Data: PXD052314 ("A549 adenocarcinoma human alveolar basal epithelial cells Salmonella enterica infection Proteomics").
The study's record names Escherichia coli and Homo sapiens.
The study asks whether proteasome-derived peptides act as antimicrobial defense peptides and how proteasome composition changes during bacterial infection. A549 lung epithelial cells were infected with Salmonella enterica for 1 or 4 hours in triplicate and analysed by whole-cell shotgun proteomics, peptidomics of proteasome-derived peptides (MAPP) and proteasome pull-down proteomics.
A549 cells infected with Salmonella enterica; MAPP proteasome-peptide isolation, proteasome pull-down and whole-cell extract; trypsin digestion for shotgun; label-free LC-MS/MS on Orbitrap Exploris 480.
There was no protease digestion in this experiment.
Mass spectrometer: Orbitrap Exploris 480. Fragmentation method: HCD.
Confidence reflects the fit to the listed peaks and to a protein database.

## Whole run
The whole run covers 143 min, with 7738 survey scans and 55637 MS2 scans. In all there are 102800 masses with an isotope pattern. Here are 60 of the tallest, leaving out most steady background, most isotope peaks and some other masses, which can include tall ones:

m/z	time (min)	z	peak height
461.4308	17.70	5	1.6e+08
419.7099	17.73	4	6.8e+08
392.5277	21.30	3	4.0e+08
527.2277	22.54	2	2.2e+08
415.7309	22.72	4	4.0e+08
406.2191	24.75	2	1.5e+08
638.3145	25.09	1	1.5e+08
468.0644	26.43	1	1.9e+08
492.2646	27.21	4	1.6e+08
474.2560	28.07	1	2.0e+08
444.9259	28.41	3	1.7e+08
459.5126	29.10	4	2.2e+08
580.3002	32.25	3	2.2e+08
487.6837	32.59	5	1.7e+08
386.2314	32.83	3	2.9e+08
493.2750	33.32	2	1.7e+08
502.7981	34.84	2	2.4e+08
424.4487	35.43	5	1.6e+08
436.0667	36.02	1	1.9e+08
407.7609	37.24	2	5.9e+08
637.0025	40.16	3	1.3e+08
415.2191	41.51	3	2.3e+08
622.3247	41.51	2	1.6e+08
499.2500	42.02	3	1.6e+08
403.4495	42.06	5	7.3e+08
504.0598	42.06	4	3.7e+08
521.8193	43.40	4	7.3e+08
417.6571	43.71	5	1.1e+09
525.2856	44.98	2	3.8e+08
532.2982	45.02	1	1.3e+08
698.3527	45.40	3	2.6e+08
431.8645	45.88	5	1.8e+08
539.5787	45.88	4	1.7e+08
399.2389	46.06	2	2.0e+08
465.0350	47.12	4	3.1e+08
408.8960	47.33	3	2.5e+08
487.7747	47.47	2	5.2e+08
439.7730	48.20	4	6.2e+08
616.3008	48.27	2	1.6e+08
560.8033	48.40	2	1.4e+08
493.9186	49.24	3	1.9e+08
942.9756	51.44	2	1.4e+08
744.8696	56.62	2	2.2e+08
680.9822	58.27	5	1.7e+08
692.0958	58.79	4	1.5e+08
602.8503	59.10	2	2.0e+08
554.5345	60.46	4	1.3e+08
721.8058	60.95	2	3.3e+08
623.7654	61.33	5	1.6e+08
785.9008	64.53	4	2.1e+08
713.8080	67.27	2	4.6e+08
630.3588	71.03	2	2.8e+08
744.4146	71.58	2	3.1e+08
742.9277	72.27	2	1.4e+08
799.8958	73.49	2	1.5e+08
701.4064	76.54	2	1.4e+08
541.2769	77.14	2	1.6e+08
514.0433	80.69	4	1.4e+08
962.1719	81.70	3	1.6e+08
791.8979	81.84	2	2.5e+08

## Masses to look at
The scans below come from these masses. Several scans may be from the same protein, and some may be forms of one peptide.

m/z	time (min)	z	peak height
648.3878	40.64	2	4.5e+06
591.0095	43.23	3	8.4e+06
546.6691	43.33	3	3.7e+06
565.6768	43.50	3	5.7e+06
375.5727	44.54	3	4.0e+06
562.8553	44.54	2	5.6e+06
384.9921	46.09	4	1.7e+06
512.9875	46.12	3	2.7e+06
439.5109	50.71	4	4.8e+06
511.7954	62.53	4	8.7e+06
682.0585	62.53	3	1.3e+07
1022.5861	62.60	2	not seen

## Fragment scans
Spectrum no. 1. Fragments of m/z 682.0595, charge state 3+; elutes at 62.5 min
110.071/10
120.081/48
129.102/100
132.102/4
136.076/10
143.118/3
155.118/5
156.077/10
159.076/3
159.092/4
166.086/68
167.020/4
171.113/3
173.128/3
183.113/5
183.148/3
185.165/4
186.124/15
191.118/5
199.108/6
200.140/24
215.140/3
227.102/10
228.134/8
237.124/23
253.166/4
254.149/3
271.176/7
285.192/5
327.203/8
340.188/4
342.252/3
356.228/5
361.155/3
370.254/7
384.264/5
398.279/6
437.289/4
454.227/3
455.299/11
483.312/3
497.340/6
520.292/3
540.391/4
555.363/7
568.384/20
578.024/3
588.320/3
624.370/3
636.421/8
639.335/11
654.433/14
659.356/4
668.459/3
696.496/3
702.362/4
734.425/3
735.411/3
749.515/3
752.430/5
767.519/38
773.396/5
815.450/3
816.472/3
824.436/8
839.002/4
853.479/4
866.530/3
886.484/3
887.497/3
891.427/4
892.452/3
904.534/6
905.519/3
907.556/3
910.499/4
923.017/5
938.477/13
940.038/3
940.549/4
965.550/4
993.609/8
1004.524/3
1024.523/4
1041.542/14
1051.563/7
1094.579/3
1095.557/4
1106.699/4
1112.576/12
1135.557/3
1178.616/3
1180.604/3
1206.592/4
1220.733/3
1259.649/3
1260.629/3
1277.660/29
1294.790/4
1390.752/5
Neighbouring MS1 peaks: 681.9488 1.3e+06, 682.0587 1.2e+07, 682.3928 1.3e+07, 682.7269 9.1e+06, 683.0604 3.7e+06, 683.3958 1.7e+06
Matches:
  AKAVGKVIPELNGKLTGMAF [50%]
  AKAVGKVLPELNGKLTGMAF [50%]
The I/L forms fit the peaks equally well.
Labelled peaks (best match): F immonium = 120.08, AV-CO internal = 143.12, TG internal = 159.08, y1 = 166.09, AV internal = 171.11, b2-NH3 = 183.11, GK internal = 186.12, PE-CO internal = 199.11, b2 = 200.14, LT internal = 215.14, PE internal = 227.10, LN internal = 228.13, y2 = 237.12, b3-H2O = 253.17, b3-NH3 = 254.15, b3 = 271.18, VGK internal = 285.19, IPE internal = 340.19, KAVG internal = 356.23, TGMA internal = 361.16, b8 2+ = 384.26, GKVI internal = 398.28, PELN internal = 454.23, b6 = 555.36, b7-H2O = 636.42, y12 2+ = 639.34, b7 = 654.43, b8-H2O = 749.52, b8 = 767.52, y8 = 824.44, b17 2+ = 839.00, y17 2+ = 887.50, b18 2+ = 904.53, y18 2+ = 923.02, y9 = 938.48, b19 2+ = 940.04, b10 = 993.61, y10 = 1051.56, b11 = 1106.70, y11 = 1180.60, b12 = 1220.73, y12-H2O = 1259.65, y12-NH3 = 1260.63, y12 = 1277.66, y13 = 1390.75

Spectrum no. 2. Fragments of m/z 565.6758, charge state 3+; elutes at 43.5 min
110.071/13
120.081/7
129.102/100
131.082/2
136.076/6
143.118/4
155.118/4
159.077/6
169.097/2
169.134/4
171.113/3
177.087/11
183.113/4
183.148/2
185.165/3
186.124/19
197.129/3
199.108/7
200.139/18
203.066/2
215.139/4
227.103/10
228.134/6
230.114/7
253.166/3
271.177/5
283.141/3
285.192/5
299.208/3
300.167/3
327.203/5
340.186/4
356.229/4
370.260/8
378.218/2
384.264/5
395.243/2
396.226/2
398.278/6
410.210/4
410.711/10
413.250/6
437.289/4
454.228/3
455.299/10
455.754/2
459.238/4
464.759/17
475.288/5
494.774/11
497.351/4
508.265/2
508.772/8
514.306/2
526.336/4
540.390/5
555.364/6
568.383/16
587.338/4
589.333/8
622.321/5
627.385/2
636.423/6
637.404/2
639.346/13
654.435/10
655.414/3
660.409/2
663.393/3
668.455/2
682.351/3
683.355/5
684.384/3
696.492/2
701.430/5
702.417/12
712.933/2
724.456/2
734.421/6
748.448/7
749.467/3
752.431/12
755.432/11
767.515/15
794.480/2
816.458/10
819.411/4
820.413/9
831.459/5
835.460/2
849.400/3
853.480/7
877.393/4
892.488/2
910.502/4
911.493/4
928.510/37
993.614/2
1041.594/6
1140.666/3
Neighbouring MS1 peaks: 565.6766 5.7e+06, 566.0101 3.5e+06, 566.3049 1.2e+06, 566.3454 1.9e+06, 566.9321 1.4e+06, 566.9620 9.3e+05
Matches:
  AKAVGKVIPELNGKLTG [50%]
  AKAVGKVLPELNGKLTG [50%]
The I/L forms fit the peaks equally well.
Labelled peaks (best match): y2-H2O = 159.08, y2 = 177.09, b2-NH3 = 183.11, b2 = 200.14, AVG internal = 228.13, b3-H2O = 253.17, b3 = 271.18, VGK internal = 285.19, KAV internal = 299.21, NGK internal = 300.17, IPE internal = 340.19, KAVG internal = 356.23, b8 2+ = 384.26, GKVI internal = 398.28, LNGK internal = 413.25, PELN internal = 454.23, y9-H2O 2+ = 455.75, y9 2+ = 464.76, y5 = 475.29, b6 = 555.36, y6 = 589.33, b7-H2O = 636.42, b7-NH3 = 637.40, PELNGK internal = 639.35, b7 = 654.44, y13 2+ = 663.39, y7 = 702.42, y14 2+ = 712.93, y15 2+ = 748.45, b8 = 767.52, y8 = 831.46, y9-H2O = 910.50, y9-NH3 = 911.49, y9 = 928.51, b10 = 993.61, y10 = 1041.59, y11 = 1140.67

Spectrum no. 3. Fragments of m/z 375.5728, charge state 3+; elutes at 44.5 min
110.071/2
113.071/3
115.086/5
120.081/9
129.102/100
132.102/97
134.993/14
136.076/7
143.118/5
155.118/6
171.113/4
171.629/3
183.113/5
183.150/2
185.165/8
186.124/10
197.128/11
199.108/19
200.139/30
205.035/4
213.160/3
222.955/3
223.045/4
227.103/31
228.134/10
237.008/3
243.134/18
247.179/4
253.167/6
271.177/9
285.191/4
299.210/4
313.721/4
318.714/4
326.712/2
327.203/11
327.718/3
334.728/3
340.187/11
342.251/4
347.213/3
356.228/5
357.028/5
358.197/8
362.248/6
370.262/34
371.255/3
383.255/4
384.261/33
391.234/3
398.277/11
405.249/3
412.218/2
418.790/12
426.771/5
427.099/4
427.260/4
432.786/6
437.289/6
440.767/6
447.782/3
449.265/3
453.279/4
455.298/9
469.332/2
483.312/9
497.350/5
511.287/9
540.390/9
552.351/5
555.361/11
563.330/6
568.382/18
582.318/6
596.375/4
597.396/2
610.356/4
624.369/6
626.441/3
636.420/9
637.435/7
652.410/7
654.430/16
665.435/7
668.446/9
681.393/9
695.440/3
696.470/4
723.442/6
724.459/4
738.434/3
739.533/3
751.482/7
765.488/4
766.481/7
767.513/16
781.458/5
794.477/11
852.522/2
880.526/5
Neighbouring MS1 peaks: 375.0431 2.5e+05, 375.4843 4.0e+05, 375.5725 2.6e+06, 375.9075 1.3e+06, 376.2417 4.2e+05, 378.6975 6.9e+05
Matches:
  AKAVGKVIPEL [50%]
  AKAVGKVLPEL [50%]
The I/L forms fit the peaks equally well.
Labelled peaks (best match): y1 = 132.10, b2-NH3 = 183.11, b2 = 200.14, AVG internal = 228.13, y2-H2O = 243.13, b3-H2O = 253.17, b3 = 271.18, VGK internal = 285.19, KAV internal = 299.21, b7-H2O 2+ = 318.71, b7 2+ = 327.72, y3-H2O = 340.19, KAVG internal = 356.23, y3 = 358.20, b8 2+ = 384.26, GKVI internal = 398.28, b9 2+ = 432.79, b6 = 555.36, b7-H2O = 636.42, b7 = 654.43, y7-NH3 = 738.43, b8 = 767.51

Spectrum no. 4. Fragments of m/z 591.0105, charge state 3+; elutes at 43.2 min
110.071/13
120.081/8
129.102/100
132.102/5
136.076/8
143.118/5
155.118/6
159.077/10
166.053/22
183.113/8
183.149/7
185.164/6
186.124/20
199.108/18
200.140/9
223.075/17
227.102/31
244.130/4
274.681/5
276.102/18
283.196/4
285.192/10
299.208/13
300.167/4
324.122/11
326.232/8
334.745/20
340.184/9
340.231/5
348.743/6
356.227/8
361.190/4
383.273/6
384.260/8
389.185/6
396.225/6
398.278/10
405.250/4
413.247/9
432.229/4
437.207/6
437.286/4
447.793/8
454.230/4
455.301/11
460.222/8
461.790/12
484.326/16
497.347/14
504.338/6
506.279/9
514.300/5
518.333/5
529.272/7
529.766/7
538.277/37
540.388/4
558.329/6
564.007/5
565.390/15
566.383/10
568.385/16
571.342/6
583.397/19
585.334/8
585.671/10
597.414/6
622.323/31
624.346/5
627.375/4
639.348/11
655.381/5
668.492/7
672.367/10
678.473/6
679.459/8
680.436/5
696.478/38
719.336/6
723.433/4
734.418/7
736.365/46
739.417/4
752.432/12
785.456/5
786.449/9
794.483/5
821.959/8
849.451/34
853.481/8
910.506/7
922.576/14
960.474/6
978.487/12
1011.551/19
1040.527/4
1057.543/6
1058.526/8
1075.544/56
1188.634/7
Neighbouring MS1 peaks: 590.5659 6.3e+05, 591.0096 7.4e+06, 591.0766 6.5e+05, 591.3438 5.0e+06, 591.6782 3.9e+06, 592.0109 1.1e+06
Matches:
  KAVGKVIPELNGKLTGM[Oxidation] [50%]
  KAVGKVLPELNGKLTGM[Oxidation] [50%]
The I/L forms fit the peaks equally well.
Labelled peaks (best match): y2-CH4SO = 159.08, y1 = 166.05, b2-NH3 = 183.11, GK internal = 186.12, PE-CO internal = 199.11, b2 = 200.14, y2 = 223.08, PE internal = 227.10, b6-H2O 2+ = 283.20, VGK internal = 285.19, b3 = 299.21, NGK internal = 300.17, y3 = 324.12, IPE internal = 340.18, b7-NH3 2+ = 340.23, b7 2+ = 348.74, b4 = 356.23, VGKV internal = 384.26, GKVI internal = 398.28, y4 = 437.21, PELN internal = 454.23, b9 2+ = 461.79, b5 = 484.33, y10-CH4SO 2+ = 506.28, b10 2+ = 518.33, y10-H2O 2+ = 529.27, y10-NH3 2+ = 529.77, y10 2+ = 538.28, y6-CH4SO = 558.33, b6 = 583.40, precursor-NH3 3+ = 585.33, precursor-NH3 3+ 13C = 585.67, y6 = 622.32, PELNGK internal = 639.35, y7-CH4SO = 672.37, b7-H2O = 678.47, b7 = 696.48, y7-NH3 = 719.34, y7 = 736.37, y8-CH4SO = 785.46, y15 2+ = 786.45, b16-H2O 2+ = 794.48, y16 2+ = 821.96, y8 = 849.45, b9 = 922.58, y9-H2O = 960.47, y9 = 978.49, y10-CH4SO = 1011.55, y10-H2O = 1057.54, y10-NH3 = 1058.53, y10 = 1075.54, y11 = 1188.63

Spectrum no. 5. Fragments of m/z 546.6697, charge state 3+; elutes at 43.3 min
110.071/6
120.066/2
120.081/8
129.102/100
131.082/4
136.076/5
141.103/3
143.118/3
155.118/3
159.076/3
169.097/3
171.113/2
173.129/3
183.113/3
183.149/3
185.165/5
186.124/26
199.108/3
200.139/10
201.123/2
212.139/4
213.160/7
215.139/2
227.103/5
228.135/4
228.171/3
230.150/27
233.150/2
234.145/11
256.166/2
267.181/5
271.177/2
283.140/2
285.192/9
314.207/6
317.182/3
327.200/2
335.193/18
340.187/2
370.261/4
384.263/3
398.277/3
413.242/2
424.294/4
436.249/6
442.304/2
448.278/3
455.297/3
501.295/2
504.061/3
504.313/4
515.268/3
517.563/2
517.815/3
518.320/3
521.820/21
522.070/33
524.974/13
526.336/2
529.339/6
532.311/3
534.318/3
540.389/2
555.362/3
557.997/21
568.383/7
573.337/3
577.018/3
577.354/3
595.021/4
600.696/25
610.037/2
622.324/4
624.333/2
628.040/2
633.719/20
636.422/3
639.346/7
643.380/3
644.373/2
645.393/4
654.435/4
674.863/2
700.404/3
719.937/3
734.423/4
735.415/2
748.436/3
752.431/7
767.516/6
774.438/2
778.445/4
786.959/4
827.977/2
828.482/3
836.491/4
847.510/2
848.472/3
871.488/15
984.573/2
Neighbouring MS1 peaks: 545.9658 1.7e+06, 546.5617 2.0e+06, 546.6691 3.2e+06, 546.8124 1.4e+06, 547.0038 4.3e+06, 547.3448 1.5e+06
Matches:
  AKAVGKVIPELNGKLT [45%]
  AKAVGKVLPELNGKLT [45%]
The I/L forms fit the peaks equally well.
Labelled peaks (best match): y1 = 120.07, b2-NH3 = 183.11, b2 = 200.14, y4-NH3 2+ = 201.12, y2-H2O = 215.14, y2 = 233.15, b3 = 271.18, b8 2+ = 384.26, y8 2+ = 436.25, y5 = 532.31, b6 = 555.36, b7-H2O = 636.42, y6 = 645.39, b7 = 654.44, y14 2+ = 719.94, b8 = 767.52, y7 = 774.44, y8 = 871.49, y9 = 984.57

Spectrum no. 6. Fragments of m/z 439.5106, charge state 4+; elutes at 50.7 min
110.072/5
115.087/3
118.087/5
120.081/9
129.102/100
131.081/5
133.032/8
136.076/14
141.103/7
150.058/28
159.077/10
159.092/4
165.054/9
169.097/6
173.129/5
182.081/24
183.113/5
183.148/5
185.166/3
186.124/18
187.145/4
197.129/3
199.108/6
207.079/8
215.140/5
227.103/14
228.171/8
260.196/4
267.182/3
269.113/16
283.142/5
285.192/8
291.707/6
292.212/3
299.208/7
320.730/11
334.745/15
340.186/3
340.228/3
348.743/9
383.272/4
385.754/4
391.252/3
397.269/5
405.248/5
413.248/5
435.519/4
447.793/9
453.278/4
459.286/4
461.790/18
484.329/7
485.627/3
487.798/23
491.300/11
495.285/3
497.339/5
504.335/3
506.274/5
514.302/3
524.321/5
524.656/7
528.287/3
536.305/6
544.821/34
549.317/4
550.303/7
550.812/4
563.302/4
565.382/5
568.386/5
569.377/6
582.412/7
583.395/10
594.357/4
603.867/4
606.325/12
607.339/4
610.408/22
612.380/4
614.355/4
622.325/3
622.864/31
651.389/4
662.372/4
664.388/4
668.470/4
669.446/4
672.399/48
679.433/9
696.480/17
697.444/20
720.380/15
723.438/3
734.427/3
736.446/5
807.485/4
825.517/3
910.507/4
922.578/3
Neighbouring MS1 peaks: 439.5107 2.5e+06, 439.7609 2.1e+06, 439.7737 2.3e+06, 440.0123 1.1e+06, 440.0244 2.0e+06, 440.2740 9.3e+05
Matches:
  KAVGKVIPELNGKLTGM [50%]
  KAVGKVLPELNGKLTGM [50%]
The I/L forms fit the peaks equally well.
Labelled peaks (best match): b3-H2O 2+ = 141.10, y1 = 150.06, b2-NH3 = 183.11, y2 = 207.08, b3 = 299.21, b7-NH3 2+ = 340.23, b7 2+ = 348.74, b8 2+ = 397.27, b9-NH3 2+ = 453.28, b9 2+ = 461.79, b5 = 484.33, y5 = 549.32, b6-H2O = 565.38, b6 = 583.40, b12 2+ = 603.87, y6 = 606.33, b7 = 696.48, y7 = 720.38, b9 = 922.58

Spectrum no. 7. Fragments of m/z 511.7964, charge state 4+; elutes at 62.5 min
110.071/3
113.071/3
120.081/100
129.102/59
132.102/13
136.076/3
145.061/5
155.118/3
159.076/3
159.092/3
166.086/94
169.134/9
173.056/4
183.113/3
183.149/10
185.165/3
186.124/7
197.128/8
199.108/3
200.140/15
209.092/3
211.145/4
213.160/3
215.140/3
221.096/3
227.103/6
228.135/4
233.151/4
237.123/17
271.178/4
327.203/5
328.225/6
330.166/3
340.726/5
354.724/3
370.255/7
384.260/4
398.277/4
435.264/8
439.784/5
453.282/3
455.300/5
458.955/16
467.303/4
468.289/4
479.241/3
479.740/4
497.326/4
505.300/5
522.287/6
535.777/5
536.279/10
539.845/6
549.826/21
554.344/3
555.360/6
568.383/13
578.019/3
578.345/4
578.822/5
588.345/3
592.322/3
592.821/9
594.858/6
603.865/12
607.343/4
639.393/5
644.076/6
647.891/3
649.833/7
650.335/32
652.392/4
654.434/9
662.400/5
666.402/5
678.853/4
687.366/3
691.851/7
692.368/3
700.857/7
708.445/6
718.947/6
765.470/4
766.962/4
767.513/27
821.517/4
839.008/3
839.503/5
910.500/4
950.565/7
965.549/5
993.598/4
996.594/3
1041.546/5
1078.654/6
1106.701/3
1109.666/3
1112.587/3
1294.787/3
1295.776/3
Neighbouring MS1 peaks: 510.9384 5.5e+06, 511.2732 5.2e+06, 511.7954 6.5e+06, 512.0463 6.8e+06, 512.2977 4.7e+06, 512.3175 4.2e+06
Matches:
  AKAVGKVIPELNGKLTGMAF [50%]
  AKAVGKVLPELNGKLTGMAF [50%]
The I/L forms fit the peaks equally well.
Labelled peaks (best match): F immonium = 120.08, y1 = 166.09, b2-NH3 = 183.11, b2 = 200.14, AVG internal = 228.14, y2 = 237.12, b3 = 271.18, b8 2+ = 384.26, GKVI internal = 398.28, b6 = 555.36, b13 2+ = 639.39, b7 = 654.43, y13-NH3 2+ = 687.37, b8 = 767.51, b17 2+ = 839.01, b17 2+ 13C = 839.50, b10 = 993.60, b11 = 1106.70

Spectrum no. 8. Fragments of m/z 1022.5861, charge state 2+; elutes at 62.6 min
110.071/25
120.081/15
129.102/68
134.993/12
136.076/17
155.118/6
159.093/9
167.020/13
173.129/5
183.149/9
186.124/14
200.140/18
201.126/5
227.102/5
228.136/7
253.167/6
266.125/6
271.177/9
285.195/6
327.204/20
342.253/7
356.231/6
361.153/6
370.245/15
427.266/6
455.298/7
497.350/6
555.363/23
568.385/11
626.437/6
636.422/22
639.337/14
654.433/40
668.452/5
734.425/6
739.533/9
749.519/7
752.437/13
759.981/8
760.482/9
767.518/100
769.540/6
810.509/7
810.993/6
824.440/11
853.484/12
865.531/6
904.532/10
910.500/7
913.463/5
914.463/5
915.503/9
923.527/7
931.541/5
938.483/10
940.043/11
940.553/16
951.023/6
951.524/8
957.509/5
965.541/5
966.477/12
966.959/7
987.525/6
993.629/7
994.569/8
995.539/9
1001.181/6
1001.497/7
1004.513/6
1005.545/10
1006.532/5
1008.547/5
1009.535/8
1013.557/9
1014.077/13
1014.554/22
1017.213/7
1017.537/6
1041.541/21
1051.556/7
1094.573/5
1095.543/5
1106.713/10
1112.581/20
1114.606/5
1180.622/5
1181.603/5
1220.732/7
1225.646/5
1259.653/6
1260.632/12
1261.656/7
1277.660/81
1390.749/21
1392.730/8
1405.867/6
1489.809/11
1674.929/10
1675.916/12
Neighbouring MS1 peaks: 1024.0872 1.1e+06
Matches:
  AKAVGKVIPELNGKLTGMAF [50%]
  AKAVGKVLPELNGKLTGMAF [50%]
The I/L forms fit the peaks equally well.
Labelled peaks (best match): F immonium = 120.08, GK internal = 186.12, b2 = 200.14, PE internal = 227.10, LN internal = 228.14, b3-H2O = 253.17, b3 = 271.18, VGK internal = 285.20, a4 = 342.25, KAVG internal = 356.23, TGMA internal = 361.15, b4 = 370.25, b5 = 427.27, b6 = 555.36, a7 = 626.44, b7-H2O = 636.42, y12 2+ = 639.34, b7 = 654.43, b15 2+ = 759.98, b15 2+ 13C = 760.48, b8 = 767.52, b16 2+ = 810.51, y8 = 824.44, b18 2+ = 904.53, b19-NH3 2+ = 931.54, y9 = 938.48, b19 2+ = 940.04, precursor-NH3 2+ = 1014.08, y10 = 1051.56, b11 = 1106.71, y11 = 1180.62, b12 = 1220.73, y12-H2O = 1259.65, y12-NH3 = 1260.63, y12 = 1277.66, y13 = 1390.75, b14 = 1405.87, y14 = 1489.81, y16 = 1674.93

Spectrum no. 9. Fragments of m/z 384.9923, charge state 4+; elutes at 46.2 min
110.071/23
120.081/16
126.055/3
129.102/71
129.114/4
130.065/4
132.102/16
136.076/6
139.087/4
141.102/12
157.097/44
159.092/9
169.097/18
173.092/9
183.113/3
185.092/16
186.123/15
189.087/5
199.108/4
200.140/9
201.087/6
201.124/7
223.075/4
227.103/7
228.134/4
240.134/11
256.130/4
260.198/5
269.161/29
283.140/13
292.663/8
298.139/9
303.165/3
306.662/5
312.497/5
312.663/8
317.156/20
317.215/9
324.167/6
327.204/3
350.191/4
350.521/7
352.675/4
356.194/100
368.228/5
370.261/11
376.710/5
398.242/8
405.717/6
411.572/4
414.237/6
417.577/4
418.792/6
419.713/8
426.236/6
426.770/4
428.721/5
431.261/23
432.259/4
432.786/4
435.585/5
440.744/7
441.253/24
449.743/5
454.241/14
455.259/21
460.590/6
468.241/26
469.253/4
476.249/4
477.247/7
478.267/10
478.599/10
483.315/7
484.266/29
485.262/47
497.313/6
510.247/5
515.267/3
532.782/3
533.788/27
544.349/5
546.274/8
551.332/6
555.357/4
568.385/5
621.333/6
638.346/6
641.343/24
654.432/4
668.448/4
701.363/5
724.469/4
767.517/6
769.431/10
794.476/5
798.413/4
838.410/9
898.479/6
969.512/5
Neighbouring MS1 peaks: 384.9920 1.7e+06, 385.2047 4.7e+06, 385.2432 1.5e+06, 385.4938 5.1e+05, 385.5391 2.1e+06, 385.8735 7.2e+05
Matches:
  AKAVGKVIPELNGKL [45%]
  AKAVGKVLPELNGKL [45%]
The I/L forms fit the peaks equally well.
Labelled peaks (best match): y1 = 132.10, b2-NH3 = 183.11, b2 = 200.14, y2 = 260.20, y3 = 317.22, y4-NH3 = 414.24, y4 = 431.26, b9 2+ = 432.79, b10 2+ = 497.31, y5 = 544.35, b6 = 555.36, b7 = 654.43, b8 = 767.52

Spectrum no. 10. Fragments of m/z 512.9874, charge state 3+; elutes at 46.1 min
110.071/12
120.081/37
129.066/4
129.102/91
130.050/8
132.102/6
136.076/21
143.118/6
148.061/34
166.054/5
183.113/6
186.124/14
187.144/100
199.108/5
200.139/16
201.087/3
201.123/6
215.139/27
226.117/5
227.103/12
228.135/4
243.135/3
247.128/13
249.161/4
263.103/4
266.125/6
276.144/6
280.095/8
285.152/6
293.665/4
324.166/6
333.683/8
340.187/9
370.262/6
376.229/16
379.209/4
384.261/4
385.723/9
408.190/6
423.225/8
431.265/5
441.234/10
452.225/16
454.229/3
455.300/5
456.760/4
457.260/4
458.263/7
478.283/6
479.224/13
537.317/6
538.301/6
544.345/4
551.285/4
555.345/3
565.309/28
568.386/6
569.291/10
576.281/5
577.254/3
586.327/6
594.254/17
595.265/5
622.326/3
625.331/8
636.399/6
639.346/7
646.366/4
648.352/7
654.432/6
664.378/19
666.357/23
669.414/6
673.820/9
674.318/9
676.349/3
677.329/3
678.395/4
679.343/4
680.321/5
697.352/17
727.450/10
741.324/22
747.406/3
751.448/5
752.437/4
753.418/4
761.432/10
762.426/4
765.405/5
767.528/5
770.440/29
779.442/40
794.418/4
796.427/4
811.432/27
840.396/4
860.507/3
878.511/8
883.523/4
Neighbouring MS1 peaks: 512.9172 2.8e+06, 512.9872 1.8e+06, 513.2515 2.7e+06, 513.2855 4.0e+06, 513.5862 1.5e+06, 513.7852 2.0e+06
Matches:
  AKAVGKVIPELNGKL [45%]
  AKAVGKVLPELNGKL [45%]
The I/L forms fit the peaks equally well.
Labelled peaks (best match): y1 = 132.10, b2-NH3 = 183.11, b2 = 200.14, b8 2+ = 384.26, y7 2+ = 385.72, y4 = 431.27, y5 = 544.35, b7 = 654.43, y13 2+ = 669.41, y7-H2O = 752.44, y7-NH3 = 753.42, b8 = 767.53, y7 = 770.44, y8 = 883.52
Apparently also in the isolation window: PELTQQVFDAKNM[Oxidation] (3+), giving y1 = 166.05, b2 = 227.10, y2 = 280.10, b3 = 340.19, y3 = 408.19, b4 = 441.23, b5 = 569.29, y5 = 594.25, b6 = 697.35, y6 = 741.32, b7 = 796.43, y7 = 840.40

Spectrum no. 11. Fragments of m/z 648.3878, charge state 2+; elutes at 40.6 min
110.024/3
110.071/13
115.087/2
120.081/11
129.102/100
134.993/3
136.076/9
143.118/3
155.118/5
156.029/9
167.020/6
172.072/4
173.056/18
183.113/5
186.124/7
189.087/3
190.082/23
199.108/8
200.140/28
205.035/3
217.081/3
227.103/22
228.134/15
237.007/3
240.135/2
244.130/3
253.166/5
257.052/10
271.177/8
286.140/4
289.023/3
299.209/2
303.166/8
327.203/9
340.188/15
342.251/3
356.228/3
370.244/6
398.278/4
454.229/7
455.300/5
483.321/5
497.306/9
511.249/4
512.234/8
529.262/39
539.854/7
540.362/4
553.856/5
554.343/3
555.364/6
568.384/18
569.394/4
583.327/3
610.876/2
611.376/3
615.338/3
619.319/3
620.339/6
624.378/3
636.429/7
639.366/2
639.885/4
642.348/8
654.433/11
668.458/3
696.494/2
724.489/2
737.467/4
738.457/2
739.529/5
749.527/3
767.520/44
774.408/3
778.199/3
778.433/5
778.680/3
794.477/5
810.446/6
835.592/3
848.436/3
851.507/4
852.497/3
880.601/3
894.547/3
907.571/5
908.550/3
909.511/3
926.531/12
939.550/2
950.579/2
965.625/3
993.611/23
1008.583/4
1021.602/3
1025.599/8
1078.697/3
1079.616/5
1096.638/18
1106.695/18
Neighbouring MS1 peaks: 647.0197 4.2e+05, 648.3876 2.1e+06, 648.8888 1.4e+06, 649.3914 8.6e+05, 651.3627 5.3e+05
Matches:
  AKAVGKVIPELNG [50%]
  AKAVGKVLPELNG [50%]
The I/L forms fit the peaks equally well.
Labelled peaks (best match): y2-H2O = 172.07, y2-NH3 = 173.06, b2-NH3 = 183.11, GK internal = 186.12, y2 = 190.08, PE-CO internal = 199.11, b2 = 200.14, PE internal = 227.10, LN internal = 228.13, b3-H2O = 253.17, b3 = 271.18, y3-NH3 = 286.14, KAV internal = 299.21, y3 = 303.17, IPE internal = 340.19, a4 = 342.25, KAVG internal = 356.23, b4 = 370.24, GKVI internal = 398.28, PELN internal = 454.23, b10 2+ = 497.31, y5-H2O = 511.25, y5-NH3 = 512.23, y5 = 529.26, b11 2+ = 553.86, b6 = 555.36, b12 2+ = 610.88, b12 2+ 13C = 611.38, y6 = 642.35, b7 = 654.43, b8 = 767.52, y8-H2O = 851.51, y9-NH3 = 909.51, y9 = 926.53, b10 = 993.61, y10-NH3 = 1008.58, y10 = 1025.60, a11 = 1078.70, y11-NH3 = 1079.62, y11 = 1096.64, b11 = 1106.70

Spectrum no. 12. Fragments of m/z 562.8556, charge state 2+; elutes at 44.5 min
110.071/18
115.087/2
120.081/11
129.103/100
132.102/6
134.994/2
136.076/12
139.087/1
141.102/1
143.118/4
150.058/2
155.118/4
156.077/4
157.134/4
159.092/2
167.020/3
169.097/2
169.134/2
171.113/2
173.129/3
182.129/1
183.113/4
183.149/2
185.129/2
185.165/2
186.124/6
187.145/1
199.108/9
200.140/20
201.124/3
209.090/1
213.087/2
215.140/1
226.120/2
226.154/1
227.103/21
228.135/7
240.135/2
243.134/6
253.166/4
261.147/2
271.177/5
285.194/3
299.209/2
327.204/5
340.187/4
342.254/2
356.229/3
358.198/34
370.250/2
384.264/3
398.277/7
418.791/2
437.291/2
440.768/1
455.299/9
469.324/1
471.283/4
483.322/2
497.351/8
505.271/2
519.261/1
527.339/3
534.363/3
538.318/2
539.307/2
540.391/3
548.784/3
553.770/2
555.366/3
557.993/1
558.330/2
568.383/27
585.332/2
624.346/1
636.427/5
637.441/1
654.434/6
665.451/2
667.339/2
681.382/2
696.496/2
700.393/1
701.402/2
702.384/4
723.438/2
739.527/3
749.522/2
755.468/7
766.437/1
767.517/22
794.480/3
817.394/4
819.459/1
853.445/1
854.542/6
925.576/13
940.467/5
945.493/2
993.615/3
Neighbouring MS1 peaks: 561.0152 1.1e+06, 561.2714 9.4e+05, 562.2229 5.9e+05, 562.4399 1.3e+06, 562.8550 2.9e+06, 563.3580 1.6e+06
Matches:
  AKAVGKVIPEL [50%]
  AKAVGKVLPEL [50%]
The I/L forms fit the peaks equally well.
Labelled peaks (best match): y1 = 132.10, b2-H2O = 182.13, b2-NH3 = 183.11, b2 = 200.14, AVG internal = 228.14, y2-H2O = 243.13, b3-H2O = 253.17, y2 = 261.15, b3 = 271.18, VGK internal = 285.19, KAV internal = 299.21, y3-H2O = 340.19, a4 = 342.25, KAVG internal = 356.23, y3 = 358.20, b4 = 370.25, b8 2+ = 384.26, GKVI internal = 398.28, y4 = 471.28, y10 2+ = 527.34, b6 = 555.37, b7-H2O = 636.43, b7 = 654.43, a8 = 739.53, y7 = 755.47, b8 = 767.52, y8 = 854.54, y9 = 925.58, b10 = 993.62

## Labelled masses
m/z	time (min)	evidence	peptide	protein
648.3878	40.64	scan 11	AKAVGKVIPELNG (I or L uncertain)	GAPDH (or a close relative)
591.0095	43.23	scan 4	KAVGKVIPELNGKLTGM[Oxidation] (I or L uncertain)	GAPDH (or a close relative)
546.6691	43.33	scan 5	AKAVGKVIPELNGKLT (I or L uncertain)	GAPDH (or a close relative)
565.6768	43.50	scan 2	AKAVGKVIPELNGKLTG (I or L uncertain)	GAPDH (or a close relative)
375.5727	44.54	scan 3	AKAVGKVIPEL (I or L uncertain)	GAPDH (or a close relative)
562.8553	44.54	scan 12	AKAVGKVIPEL (I or L uncertain)	GAPDH (or a close relative)
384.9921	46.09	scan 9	AKAVGKVIPELNGKL (I or L uncertain)	GAPDH (or a close relative)
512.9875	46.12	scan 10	AKAVGKVIPELNGKL (I or L uncertain)	GAPDH (or a close relative)
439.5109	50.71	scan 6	KAVGKVIPELNGKLTGM (I or L uncertain)	GAPDH (or a close relative)
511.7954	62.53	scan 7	AKAVGKVIPELNGKLTGMAF (I or L uncertain)	GAPDH (or a close relative)
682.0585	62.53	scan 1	AKAVGKVIPELNGKLTGMAF (I or L uncertain)	GAPDH (or a close relative)
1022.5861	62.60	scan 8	AKAVGKVIPELNGKLTGMAF (I or L uncertain)	GAPDH (or a close relative)

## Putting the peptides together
- Scans 1, 2, 3, 4, 5, 6, 7, 8, 9, 10, 11 and 12: 7 peptides of Glyceraldehyde-3-phosphate dehydrogenase (GAPDH, P04406). These scans cover residues 214-233 of its 335 residues. Each could also come from a close relative.